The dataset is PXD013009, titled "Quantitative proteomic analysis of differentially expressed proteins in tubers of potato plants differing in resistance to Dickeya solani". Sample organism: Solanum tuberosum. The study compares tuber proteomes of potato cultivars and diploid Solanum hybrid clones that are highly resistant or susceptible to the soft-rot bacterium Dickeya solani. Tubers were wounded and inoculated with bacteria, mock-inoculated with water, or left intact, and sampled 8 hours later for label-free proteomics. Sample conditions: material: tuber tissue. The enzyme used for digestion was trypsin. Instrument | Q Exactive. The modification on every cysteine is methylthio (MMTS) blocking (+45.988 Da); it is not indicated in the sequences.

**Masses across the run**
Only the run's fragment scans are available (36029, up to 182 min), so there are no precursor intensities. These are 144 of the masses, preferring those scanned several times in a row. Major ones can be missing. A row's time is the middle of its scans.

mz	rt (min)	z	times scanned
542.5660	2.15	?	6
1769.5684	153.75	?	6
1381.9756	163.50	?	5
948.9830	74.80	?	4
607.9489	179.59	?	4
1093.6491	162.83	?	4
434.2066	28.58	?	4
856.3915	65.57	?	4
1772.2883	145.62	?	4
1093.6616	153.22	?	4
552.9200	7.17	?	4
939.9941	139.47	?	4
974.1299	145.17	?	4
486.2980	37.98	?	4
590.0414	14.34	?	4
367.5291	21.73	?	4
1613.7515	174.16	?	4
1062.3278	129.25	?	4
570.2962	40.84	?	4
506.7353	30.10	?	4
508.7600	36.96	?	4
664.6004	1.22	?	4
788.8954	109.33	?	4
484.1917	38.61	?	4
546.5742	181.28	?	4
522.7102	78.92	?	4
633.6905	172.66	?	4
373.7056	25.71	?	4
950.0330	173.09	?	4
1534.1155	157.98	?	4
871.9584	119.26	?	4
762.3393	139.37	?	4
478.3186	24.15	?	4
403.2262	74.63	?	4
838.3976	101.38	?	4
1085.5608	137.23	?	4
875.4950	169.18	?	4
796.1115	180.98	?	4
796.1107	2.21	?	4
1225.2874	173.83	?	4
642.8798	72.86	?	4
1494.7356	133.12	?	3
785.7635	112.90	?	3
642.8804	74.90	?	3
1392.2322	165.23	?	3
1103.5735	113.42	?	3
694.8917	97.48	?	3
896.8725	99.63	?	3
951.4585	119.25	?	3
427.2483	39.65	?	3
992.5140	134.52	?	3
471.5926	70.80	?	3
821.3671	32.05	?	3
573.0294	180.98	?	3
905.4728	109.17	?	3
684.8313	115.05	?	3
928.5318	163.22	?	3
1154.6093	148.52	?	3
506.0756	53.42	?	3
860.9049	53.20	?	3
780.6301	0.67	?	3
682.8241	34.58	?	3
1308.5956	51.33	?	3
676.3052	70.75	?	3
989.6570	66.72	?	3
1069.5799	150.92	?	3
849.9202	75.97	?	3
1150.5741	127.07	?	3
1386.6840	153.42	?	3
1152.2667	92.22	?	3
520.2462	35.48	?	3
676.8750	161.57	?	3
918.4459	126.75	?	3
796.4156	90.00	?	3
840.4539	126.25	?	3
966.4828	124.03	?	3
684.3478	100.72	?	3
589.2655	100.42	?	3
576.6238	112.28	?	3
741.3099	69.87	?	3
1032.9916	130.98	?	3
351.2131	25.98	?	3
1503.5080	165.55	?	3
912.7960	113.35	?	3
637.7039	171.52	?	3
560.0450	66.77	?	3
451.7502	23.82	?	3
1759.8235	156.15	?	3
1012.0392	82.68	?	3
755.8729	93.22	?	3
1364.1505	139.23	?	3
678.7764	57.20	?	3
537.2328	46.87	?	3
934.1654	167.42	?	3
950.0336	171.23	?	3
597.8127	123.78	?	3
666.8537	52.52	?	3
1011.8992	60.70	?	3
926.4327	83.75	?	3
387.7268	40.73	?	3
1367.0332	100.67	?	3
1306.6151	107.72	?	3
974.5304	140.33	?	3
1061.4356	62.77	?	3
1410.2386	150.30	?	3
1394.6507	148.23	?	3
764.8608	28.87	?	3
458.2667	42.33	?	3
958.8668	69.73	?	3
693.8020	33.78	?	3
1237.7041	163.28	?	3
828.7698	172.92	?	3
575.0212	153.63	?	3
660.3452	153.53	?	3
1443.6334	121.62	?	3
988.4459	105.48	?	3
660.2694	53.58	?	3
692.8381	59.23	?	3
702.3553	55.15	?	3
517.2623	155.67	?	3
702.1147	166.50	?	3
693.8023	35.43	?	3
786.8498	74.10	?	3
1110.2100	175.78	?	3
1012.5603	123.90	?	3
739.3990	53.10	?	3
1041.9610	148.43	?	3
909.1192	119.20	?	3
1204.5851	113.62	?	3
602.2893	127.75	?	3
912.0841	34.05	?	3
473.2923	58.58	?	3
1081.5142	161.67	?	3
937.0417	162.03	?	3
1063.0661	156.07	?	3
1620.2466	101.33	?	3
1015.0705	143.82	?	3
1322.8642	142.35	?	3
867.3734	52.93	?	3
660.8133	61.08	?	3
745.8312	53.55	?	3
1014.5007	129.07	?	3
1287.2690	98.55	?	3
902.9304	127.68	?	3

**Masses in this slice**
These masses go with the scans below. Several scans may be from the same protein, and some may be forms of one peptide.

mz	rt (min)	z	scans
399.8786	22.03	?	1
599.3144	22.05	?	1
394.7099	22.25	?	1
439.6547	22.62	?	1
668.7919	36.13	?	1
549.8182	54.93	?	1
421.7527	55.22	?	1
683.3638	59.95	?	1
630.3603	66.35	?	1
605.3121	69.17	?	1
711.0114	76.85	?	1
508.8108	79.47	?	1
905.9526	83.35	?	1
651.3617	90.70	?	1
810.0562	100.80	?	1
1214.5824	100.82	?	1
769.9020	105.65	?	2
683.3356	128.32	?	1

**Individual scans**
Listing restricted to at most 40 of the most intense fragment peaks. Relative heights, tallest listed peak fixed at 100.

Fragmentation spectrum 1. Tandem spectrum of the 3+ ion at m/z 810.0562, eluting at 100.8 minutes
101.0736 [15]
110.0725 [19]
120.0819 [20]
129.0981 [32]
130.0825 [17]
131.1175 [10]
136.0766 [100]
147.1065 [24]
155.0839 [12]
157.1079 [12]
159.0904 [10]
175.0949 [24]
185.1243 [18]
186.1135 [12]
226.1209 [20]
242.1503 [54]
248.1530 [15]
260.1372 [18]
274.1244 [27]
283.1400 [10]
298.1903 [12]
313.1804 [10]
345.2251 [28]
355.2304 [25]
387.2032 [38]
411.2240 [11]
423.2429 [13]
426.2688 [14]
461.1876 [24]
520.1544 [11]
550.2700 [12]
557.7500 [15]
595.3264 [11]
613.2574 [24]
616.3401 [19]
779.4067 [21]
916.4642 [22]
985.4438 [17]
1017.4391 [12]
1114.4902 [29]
Peaks accounted for: y3 +YTK 411.2240; y9 1017.4391; y10 +P 1114.4902; y10^2 557.7500; b2 +LQ 242.1503; b3 +I 355.2304; int PQG 283.1400; int QIIA 426.2688; int PGCTD 520.1544; Imm-Y 136.0766
Top hit: LQIIAPQGASGDYPGCTDLAYTK, probability 0.60
Protein: glycerophosphodiester phosphodiesterase (KY290_026215, A0ABQ7UVS6), if the peptide is right

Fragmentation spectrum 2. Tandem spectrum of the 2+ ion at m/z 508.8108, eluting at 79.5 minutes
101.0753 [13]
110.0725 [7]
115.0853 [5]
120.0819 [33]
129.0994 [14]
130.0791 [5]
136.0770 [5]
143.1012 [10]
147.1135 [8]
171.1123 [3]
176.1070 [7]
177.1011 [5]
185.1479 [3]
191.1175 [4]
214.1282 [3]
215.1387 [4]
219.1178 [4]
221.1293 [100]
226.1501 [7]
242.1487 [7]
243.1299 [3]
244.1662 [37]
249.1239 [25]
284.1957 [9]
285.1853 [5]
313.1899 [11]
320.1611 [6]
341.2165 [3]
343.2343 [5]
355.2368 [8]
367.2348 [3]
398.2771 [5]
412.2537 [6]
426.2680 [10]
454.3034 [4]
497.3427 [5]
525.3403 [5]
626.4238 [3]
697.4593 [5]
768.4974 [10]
Peaks accounted for: y1 +K 147.1135; y2 +P 244.1662; y3 +V 343.2343; y6 +GIL 626.4238; y7 +A 697.4593; y8 +A 768.4974; b2 +TF 249.1239; b3 +A 320.1611; a2 221.1293; int GI 171.1123; int AGI 242.1487; int GIL 284.1957; int AAGI 313.1899; int AGIL 355.2368; Imm-F 120.0819
Top hit: TFAAGILVPK, probability 0.99
Protein: glycerophosphodiester phosphodiesterase (KY290_026215, A0ABQ7UVS6)

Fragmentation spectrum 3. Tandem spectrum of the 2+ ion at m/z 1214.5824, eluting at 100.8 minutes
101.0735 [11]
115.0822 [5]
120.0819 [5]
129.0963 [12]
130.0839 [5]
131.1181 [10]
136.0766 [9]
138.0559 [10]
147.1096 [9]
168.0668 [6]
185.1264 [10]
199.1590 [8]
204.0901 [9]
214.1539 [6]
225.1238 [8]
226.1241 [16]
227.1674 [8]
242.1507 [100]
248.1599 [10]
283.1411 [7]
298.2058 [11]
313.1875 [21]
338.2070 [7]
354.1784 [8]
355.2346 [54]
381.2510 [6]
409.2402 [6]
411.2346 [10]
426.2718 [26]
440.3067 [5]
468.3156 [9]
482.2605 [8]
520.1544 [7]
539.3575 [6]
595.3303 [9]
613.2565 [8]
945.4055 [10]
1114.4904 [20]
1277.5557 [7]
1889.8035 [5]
Peaks accounted for: y2 +TK 248.1599; y4 +AY 482.2605; y10 1114.4904; y11 +Y 1277.5557; y18 1889.8035; y18^2 945.4055; b2 +LQ 242.1507; b3 +I 355.2346; b4 +I 468.3156; b5 +A 539.3575; y1-17 130.0839; b2-17 225.1238; b3-17 338.2070; a2 214.1539; int IA 185.1264; int PQG 283.1411; int APQG 354.1784; int QIIA 426.2718; int PGCTD 520.1544; Imm-Y 136.0766
Top hit: LQIIAPQGASGDYPGCTDLAYTK, probability 0.90
Protein: glycerophosphodiester phosphodiesterase (KY290_026215, A0ABQ7UVS6)

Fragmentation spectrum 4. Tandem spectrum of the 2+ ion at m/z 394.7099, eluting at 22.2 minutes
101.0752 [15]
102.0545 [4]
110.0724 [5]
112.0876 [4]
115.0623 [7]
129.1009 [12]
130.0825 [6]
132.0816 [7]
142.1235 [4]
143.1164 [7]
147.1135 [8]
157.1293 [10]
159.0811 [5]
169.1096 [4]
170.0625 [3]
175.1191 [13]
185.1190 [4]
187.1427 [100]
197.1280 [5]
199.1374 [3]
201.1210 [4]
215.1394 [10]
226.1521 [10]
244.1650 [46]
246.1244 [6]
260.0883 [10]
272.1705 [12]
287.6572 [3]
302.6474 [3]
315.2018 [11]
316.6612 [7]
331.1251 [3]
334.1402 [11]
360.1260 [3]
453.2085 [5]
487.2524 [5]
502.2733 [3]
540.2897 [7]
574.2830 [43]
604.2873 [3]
Peaks accounted for: y1 +K 147.1135; y2 +P 244.1650; y3 +A 315.2018; y5 +GD 487.2524; y6 +S 574.2830; b2 +TL 215.1394; y1-18 129.1009; b2-18 197.1280; a2 187.1427; int SGD 260.0883; int SGDA 331.1251
Top hit: TLSGDAPK, probability 0.99
Protein: glycerophosphodiester phosphodiesterase (KY290_026215, A0ABQ7UVS6)

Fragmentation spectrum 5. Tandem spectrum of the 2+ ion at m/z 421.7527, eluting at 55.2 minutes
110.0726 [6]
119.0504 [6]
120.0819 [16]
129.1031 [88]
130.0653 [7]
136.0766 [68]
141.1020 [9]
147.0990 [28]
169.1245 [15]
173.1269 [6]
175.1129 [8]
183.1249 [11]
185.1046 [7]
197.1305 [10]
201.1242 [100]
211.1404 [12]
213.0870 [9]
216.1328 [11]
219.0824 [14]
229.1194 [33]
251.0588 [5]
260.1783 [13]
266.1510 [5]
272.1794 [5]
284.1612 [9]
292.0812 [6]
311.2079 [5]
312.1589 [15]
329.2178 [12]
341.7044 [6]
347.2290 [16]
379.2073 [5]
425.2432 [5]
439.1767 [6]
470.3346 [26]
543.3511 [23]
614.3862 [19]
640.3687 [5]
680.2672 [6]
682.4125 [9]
Peaks accounted for: y3 +SLK 347.2290; y5 +PV 543.3511; y5^2 272.1794; y6 +A 614.3862; b2 +DL 229.1194; y1-18 129.1031; y3-18 329.2178; a2 201.1242; int PVS-18 266.1510; int PVS 284.1612
Top hit: DLAPVSLK, probability 0.85
Protein: glycerophosphodiester phosphodiesterase (KY290_026215, A0ABQ7UVS6)

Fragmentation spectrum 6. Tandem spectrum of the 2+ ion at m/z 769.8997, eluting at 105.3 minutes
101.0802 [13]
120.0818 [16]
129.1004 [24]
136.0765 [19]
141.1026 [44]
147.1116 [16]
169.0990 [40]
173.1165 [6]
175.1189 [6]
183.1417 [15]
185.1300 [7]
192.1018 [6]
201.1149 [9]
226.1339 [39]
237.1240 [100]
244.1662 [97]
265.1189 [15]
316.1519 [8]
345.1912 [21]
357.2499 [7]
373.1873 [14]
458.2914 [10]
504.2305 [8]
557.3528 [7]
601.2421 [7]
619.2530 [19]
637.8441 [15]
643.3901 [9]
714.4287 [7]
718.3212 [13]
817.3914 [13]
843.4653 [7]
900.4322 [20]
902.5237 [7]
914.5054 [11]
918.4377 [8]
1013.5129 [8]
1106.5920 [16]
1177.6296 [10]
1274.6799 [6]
Peaks accounted for: y1 +K 147.1116; y2 +P 244.1662; y3 +I 357.2499; y10 1106.5920; y11 +A 1177.6296; y12 +P 1274.6799; y12^2 637.8441; b2 +TY 265.1189; a2 237.1240; int PA-28 141.1026; int PA 169.0990; int PAGF 373.1873; int PAGFM 504.2305; int PAGFMD 619.2530; Imm-F 120.0818; Imm-Y 136.0765
Top hit: TYPAGFMDVVTIPK, probability 0.99
Protein: 40S ribosomal protein S4 (KY290_014257, A0ABQ7VP40)

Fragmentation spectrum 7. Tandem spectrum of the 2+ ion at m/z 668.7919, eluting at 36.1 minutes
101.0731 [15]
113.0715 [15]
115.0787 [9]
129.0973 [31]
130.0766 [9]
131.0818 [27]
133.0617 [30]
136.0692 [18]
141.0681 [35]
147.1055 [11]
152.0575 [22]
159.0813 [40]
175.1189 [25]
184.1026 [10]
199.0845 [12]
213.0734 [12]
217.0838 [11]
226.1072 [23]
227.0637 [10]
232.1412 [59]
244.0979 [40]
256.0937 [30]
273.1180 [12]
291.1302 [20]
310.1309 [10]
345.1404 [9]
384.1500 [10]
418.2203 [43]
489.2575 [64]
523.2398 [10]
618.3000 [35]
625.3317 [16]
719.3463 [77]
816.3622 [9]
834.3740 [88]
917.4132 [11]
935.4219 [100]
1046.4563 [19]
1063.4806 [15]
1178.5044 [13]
Peaks accounted for: y1 +R 175.1189; y2 +G 232.1412; y3 +W 418.2203; y4 +A 489.2575; y5 +E 618.3000; y6 +T 719.3463; y7 +D 834.3740; y8 +T 935.4219; y9 +Q 1063.4806; y10 +D 1178.5044; y7-18 816.3622; y8-18 917.4132; y9-17 1046.4563; y9-18^2 523.2398; b2-18 141.0681; b3-18 256.0937; b4-18 384.1500; a2 131.0818; int TD 217.0838; int TDQ 345.1404
Top hit: GTDQTDTEAWGR, probability 0.99
Protein: Phosphoinositide phospholipase C (KY290_026721, A0ABQ7UXB5)

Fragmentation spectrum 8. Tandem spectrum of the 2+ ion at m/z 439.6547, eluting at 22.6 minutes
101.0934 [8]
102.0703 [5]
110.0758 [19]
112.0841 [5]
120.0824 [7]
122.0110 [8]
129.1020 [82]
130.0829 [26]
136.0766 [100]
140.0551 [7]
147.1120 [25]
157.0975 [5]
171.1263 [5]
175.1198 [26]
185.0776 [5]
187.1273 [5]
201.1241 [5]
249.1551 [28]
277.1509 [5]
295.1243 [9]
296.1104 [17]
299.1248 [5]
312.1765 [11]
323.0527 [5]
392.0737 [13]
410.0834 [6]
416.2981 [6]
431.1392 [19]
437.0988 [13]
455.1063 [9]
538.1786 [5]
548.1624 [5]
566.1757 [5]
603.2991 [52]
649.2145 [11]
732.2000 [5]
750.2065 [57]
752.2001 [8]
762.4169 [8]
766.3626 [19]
Peaks accounted for: none made
Top hit: unidentified

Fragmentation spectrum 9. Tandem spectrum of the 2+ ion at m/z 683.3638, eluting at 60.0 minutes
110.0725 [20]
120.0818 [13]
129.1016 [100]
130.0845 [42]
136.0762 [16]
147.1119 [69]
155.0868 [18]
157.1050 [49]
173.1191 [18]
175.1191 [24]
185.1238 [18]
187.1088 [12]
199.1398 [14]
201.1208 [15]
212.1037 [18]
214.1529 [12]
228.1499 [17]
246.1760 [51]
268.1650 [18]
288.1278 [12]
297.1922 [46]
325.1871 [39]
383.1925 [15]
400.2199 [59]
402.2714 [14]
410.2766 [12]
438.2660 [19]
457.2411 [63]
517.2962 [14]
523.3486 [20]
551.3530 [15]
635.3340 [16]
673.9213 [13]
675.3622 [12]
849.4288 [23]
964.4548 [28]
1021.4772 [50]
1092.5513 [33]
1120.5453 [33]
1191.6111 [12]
Peaks accounted for: y1 +K 147.1119; y4 +GVV 402.2714; y5 +D 517.2962; b5 635.3340; b7 +VD 849.4288; b8 +D 964.4548; b9 +G 1021.4772; b10 +V 1120.5453; y1-18 129.1016; y1-17 130.0845; y11-18 1191.6111; a10 1092.5513; Imm-Y 136.0762
Top hit: RYAMLVDDGVVK, probability 0.99
Protein: Glutaredoxin-dependent peroxiredoxin (KY290_005996, A0ABQ7WFQ4)

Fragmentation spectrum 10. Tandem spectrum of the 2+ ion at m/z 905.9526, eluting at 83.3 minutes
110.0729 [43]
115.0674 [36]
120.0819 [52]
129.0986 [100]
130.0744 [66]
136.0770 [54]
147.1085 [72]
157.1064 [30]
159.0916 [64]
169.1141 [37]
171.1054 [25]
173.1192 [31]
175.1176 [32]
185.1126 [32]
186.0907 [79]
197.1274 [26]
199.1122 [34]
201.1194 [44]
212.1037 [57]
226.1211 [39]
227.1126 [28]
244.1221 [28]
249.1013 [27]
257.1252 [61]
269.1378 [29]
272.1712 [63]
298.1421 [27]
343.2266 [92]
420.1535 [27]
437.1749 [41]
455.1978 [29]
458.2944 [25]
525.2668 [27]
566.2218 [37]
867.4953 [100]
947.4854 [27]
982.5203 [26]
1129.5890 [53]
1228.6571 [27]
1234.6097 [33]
Peaks accounted for: y8 867.4953; y9 +D 982.5203; y10 +F 1129.5890; y11 +V 1228.6571; b3 +AGP 226.1211; b5-17 437.1749; b6-17 566.2218; int PEA 298.1421; int PEANL 525.2668; Imm-F 120.0819
Top hit: AGPNNEVFDPEANLPVK, probability 0.90
Protein: Phosphoinositide phospholipase C (KY290_026721, A0ABQ7UXB5)

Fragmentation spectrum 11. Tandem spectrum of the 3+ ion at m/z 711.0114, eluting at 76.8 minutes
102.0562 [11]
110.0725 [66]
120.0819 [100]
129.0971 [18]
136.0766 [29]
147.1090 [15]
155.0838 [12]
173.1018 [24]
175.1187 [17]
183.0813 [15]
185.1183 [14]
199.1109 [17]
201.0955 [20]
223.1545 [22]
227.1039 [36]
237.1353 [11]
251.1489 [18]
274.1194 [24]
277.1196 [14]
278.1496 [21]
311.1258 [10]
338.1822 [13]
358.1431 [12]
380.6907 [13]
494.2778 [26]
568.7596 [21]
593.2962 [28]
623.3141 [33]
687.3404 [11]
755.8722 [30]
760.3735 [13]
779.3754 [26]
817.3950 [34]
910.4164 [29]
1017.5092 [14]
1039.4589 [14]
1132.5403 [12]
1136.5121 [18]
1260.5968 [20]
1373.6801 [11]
Peaks accounted for: y1 +R 175.1187; y5 623.3141; y6 +H 760.3735; y6^2 380.6907; y7 +G 817.3950; y9 +SL 1017.5092; y10 +D 1132.5403; y11 +Q 1260.5968; y12 +I 1373.6801; y12^2 687.3404; y13^2 +H 755.8722; b3-18 274.1194; int HI-28 223.1545; int VH 237.1353; int HI 251.1489; int FE 277.1196; int TVH 338.1822; Imm-E 102.0562; Imm-H 110.0725; Imm-F 120.0819
Top hit: GSFETVHIQDSLGHEFATR, probability 0.99
Protein: 40S ribosomal protein S4 (KY290_014257, A0ABQ7VP40)

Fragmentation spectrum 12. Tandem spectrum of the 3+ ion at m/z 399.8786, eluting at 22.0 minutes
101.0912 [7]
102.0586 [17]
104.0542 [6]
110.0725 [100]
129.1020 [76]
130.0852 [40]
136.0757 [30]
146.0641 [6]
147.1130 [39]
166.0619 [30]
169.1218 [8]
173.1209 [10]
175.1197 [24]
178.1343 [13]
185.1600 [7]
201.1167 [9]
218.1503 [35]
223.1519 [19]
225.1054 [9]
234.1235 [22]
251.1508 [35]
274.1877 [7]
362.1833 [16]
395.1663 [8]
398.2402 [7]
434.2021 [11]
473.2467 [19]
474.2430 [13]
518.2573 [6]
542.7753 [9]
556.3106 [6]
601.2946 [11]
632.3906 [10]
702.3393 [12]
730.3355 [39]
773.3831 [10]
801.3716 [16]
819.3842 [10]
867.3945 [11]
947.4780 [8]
Peaks accounted for: y1 +K 147.1130; y2 +A 218.1503; y8 947.4780; y8^2 474.2430; y9^2 +H 542.7753; y9^3 362.1833; b2 +LH 251.1508; y1-18 129.1020; y1-17 130.0852; y6-17 730.3355; Imm-H 110.0725
Top hit: LHSLRDEEAK, probability 0.90
Protein: 40S ribosomal protein S4 (KY290_014257, A0ABQ7VP40)

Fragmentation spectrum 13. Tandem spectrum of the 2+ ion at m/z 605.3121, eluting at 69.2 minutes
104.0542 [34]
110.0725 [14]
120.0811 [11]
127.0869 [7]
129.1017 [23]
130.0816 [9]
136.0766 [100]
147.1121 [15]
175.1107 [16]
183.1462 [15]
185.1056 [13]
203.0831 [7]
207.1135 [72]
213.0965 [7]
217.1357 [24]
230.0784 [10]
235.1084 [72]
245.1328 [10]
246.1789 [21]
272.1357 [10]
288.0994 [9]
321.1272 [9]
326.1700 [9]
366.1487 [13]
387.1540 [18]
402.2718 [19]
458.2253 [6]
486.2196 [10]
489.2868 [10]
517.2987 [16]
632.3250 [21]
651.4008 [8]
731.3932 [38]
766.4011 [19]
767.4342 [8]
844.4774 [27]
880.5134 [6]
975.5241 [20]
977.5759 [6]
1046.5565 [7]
Relative to scan 9, this peptide measures about 156.10 Da lighter. Recurring here: that scan's y1, y4 and y5.
Peaks accounted for: y1 +K 147.1121; y2 +V 246.1789; y4 +GV 402.2718; y5 +D 517.2987; y6 +D 632.3250; y7 +V 731.3932; y8 +L 844.4774; y9 +M 975.5241; y10 +A 1046.5565; b2 +YA 235.1084; b3 +M 366.1487; y1-18 129.1017; a2 207.1135; int AM 203.0831; int ML-28 217.1357; int ML 245.1328; int VDDG 387.1540; Imm-M 104.0542; Imm-Y 136.0766
Top hit: YAMLVDDGVVK, probability 0.99
Protein: Glutaredoxin-dependent peroxiredoxin (KY290_005996, A0ABQ7WFQ4)

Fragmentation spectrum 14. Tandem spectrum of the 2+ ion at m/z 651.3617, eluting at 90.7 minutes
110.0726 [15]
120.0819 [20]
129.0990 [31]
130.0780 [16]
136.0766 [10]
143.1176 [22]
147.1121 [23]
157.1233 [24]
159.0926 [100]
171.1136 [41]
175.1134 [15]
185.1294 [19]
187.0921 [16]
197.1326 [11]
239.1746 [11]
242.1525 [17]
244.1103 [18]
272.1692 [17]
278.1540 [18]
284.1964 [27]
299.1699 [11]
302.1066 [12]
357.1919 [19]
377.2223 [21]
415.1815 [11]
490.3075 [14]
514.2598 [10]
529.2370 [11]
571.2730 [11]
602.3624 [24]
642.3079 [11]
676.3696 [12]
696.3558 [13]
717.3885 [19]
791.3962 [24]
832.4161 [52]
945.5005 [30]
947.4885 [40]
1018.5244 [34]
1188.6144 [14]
Peaks accounted for: y1 +K 147.1121; y2 +M 278.1540; y3 +V 377.2223; y4 +I 490.3075; y6 +AD 676.3696; y7 +D 791.3962; y9 +GV 947.4885; y10 +A 1018.5244; b2 +IG 171.1136; b3 +I 284.1964; a2 143.1176; int GIA 242.1525; int GIAG 299.1699; int DADI 415.1815
Top hit: IGIAGVDADIVMK, probability 0.99
Protein: Phosphoinositide phospholipase C (KY290_026721, A0ABQ7UXB5)
Likely interfering peptide: LGWIDDSLVQR, 2+, precursor 651.35. Ions: b3 357.1919; y5 602.3624; y6 717.3885; y7 832.4161; y8 945.5005

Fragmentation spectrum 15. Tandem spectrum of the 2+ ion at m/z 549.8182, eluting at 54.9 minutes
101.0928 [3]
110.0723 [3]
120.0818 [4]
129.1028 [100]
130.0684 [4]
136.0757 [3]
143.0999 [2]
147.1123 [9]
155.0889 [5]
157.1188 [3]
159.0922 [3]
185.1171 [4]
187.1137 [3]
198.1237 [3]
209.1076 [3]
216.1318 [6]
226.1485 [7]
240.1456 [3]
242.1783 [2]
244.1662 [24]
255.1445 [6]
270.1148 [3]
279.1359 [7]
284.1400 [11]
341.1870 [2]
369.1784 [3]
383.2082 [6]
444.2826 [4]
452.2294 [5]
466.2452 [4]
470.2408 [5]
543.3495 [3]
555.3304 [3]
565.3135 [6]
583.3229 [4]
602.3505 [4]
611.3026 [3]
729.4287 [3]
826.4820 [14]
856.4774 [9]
Peaks accounted for: y1 +K 147.1123; y2 +P 244.1662; y4 +SL 444.2826; y5 +V 543.3495; y6 +W 729.4287; y7 +P 826.4820; y1-18 129.1028; b3-18 255.1445; int PWV 383.2082; int PWVS 470.2408; int PWVSL 583.3229; Imm-W 159.0922
Top hit: GSKPWVSLPK, probability 0.99
Protein: 40S ribosomal protein S4 (KY290_014257, A0ABQ7VP40)

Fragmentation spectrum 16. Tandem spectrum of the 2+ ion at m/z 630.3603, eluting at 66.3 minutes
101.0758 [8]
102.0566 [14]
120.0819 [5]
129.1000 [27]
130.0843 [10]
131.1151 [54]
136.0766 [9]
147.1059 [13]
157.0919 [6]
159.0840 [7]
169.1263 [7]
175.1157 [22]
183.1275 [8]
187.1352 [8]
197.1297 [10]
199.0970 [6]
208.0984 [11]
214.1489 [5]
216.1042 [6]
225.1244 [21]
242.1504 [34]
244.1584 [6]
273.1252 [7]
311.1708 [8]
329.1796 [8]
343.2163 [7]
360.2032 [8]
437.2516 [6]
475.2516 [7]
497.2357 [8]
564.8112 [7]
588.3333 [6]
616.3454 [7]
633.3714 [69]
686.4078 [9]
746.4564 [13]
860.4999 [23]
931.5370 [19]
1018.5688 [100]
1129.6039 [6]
Peaks accounted for: y3 +YVR 437.2516; y5 +PV 633.3714; y6 +L 746.4564; y7 +N 860.4999; y8 +A 931.5370; y9 +S 1018.5688; b2 +LQ 242.1504; b3 +S 329.1796; y5-17 616.3454; y10-17 1129.6039; y10-18^2 564.8112; b2-17 225.1244; b3-18 311.1708; b5-17 497.2357; int PV 197.1297; Imm-Y 136.0766
Top hit: LQSANLPVYVR, probability 0.99
Protein: glycerophosphodiester phosphodiesterase (KY290_026215, A0ABQ7UVS6)

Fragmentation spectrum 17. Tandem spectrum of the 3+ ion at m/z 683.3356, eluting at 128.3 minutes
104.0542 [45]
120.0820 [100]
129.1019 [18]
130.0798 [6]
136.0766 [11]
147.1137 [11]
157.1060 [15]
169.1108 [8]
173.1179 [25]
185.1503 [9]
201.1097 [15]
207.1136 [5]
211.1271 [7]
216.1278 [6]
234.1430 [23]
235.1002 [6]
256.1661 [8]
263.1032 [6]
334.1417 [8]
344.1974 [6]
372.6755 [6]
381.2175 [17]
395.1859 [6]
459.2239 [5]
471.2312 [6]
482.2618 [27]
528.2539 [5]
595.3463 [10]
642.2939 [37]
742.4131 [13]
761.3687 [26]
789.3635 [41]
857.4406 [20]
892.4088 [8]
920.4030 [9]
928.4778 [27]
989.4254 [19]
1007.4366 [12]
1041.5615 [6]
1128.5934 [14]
Peaks accounted for: y1 +K 147.1137; y2 +S 234.1430; y3 +F 381.2175; y4 +T 482.2618; y5 +L 595.3463; y6 +F 742.4131; y7 +D 857.4406; y8 +A 928.4778; y9 +L 1041.5615; y10 +S 1128.5934; b4 471.2312; b5 +G 528.2539; b6 +N 642.2939; b7 +F 789.3635; b7^2 395.1859; b8 +M 920.4030; b9 +S 1007.4366; y1-18 129.1019; b9-18 989.4254; a7 761.3687; a8 892.4088; int DF 263.1032; int ADF 334.1417; Imm-M 104.0542; Imm-F 120.0820
Top hit: ARNEGNFMSLADFLTFSK, probability 0.99
Protein: glycerophosphodiester phosphodiesterase (KY290_026215, A0ABQ7UVS6)

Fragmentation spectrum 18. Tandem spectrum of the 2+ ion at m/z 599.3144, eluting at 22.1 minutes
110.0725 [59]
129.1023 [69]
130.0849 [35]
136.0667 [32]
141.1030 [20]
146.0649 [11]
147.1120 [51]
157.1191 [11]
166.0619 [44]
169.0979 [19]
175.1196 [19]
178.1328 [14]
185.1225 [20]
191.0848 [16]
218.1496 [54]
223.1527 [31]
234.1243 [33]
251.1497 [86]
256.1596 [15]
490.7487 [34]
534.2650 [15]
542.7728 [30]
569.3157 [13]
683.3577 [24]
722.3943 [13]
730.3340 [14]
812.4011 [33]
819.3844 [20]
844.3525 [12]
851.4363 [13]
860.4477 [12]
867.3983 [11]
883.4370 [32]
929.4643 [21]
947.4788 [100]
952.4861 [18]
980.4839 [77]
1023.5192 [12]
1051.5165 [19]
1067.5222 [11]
Same neutral mass as scan 12, in a different charge state and at about the same time. The peaks in common include that scan's b2, y1, y2, y8 and y9^2.
Peaks accounted for: y1 +K 147.1120; y2 +A 218.1496; y7 860.4477; y8 +S 947.4788; y9^2 +H 542.7728; b2 +LH 251.1497; b6 722.3943; b7 +E 851.4363; b8 +E 980.4839; b8^2 490.7487; b9 +A 1051.5165; y1-18 129.1023; y1-17 130.0849; y6-17 730.3340; y8-18 929.4643; y9-17^2 534.2650; a2 223.1527; a8 952.4861; a9 1023.5192; Imm-H 110.0725
Top hit: LHSLRDEEAK, probability 0.99
Protein: 40S ribosomal protein S4 (KY290_014257, A0ABQ7VP40)

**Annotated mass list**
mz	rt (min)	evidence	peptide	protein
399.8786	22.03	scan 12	LHSLRDEEAK	40S ribosomal protein S4 (A0ABQ7VP40)
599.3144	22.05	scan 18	LHSLRDEEAK	40S ribosomal protein S4 (A0ABQ7VP40)
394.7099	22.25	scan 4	TLSGDAPK	glycerophosphodiester phosphodiesterase (A0ABQ7UVS6)
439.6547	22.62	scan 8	unknown	-
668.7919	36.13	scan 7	GTDQTDTEAWGR	Phosphoinositide phospholipase C (A0ABQ7UXB5)
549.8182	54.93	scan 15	GSKPWVSLPK	40S ribosomal protein S4 (A0ABQ7VP40)
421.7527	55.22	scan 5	DLAPVSLK	glycerophosphodiester phosphodiesterase (A0ABQ7UVS6)
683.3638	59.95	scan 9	RYAMLVDDGVVK	Glutaredoxin-dependent peroxiredoxin (A0ABQ7WFQ4)
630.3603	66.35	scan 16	LQSANLPVYVR	glycerophosphodiester phosphodiesterase (A0ABQ7UVS6)
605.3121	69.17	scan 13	YAMLVDDGVVK	Glutaredoxin-dependent peroxiredoxin (A0ABQ7WFQ4)
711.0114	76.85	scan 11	GSFETVHIQDSLGHEFATR	40S ribosomal protein S4 (A0ABQ7VP40)
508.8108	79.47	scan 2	TFAAGILVPK	glycerophosphodiester phosphodiesterase (A0ABQ7UVS6)
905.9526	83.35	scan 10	AGPNNEVFDPEANLPVK	Phosphoinositide phospholipase C (A0ABQ7UXB5)
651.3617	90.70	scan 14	IGIAGVDADIVMK	Phosphoinositide phospholipase C (A0ABQ7UXB5)
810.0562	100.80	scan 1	LQIIAPQGASGDYPGCTDLAYTK (uncertain)	glycerophosphodiester phosphodiesterase (A0ABQ7UVS6), if the peptide is right
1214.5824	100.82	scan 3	LQIIAPQGASGDYPGCTDLAYTK	glycerophosphodiester phosphodiesterase (A0ABQ7UVS6)
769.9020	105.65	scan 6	TYPAGFMDVVTIPK	40S ribosomal protein S4 (A0ABQ7VP40)
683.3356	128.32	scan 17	ARNEGNFMSLADFLTFSK	glycerophosphodiester phosphodiesterase (A0ABQ7UVS6)

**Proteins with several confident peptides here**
- Scans 2, 3, 4, 5, 16 and 17: 6 peptides of glycerophosphodiester phosphodiesterase (KY290_026215, A0ABQ7UVS6). These scans cover residues 34-41, 129-136, 253-262, 356-378, 466-483 and 599-609 of its 754 residues. Scan 1 may belong here too.
- Scans 6, 11, 12, 15 and 18: 4 peptides of 40S ribosomal protein S4 (KY290_014257, A0ABQ7VP40). These scans cover residues 95-108, 125-134, 217-235 and 245-254 of its 278 residues.
- Scans 7, 10 and 14: 3 peptides of Phosphoinositide phospholipase C (KY290_026721, A0ABQ7UXB5). These scans cover residues 271-282, 439-455 and 489-501 of its 743 residues.
- Scans 9 and 13: 2 peptides of Glutaredoxin-dependent peroxiredoxin (KY290_005996, A0ABQ7WFQ4). These scans cover residues 194-205 of its 227 residues.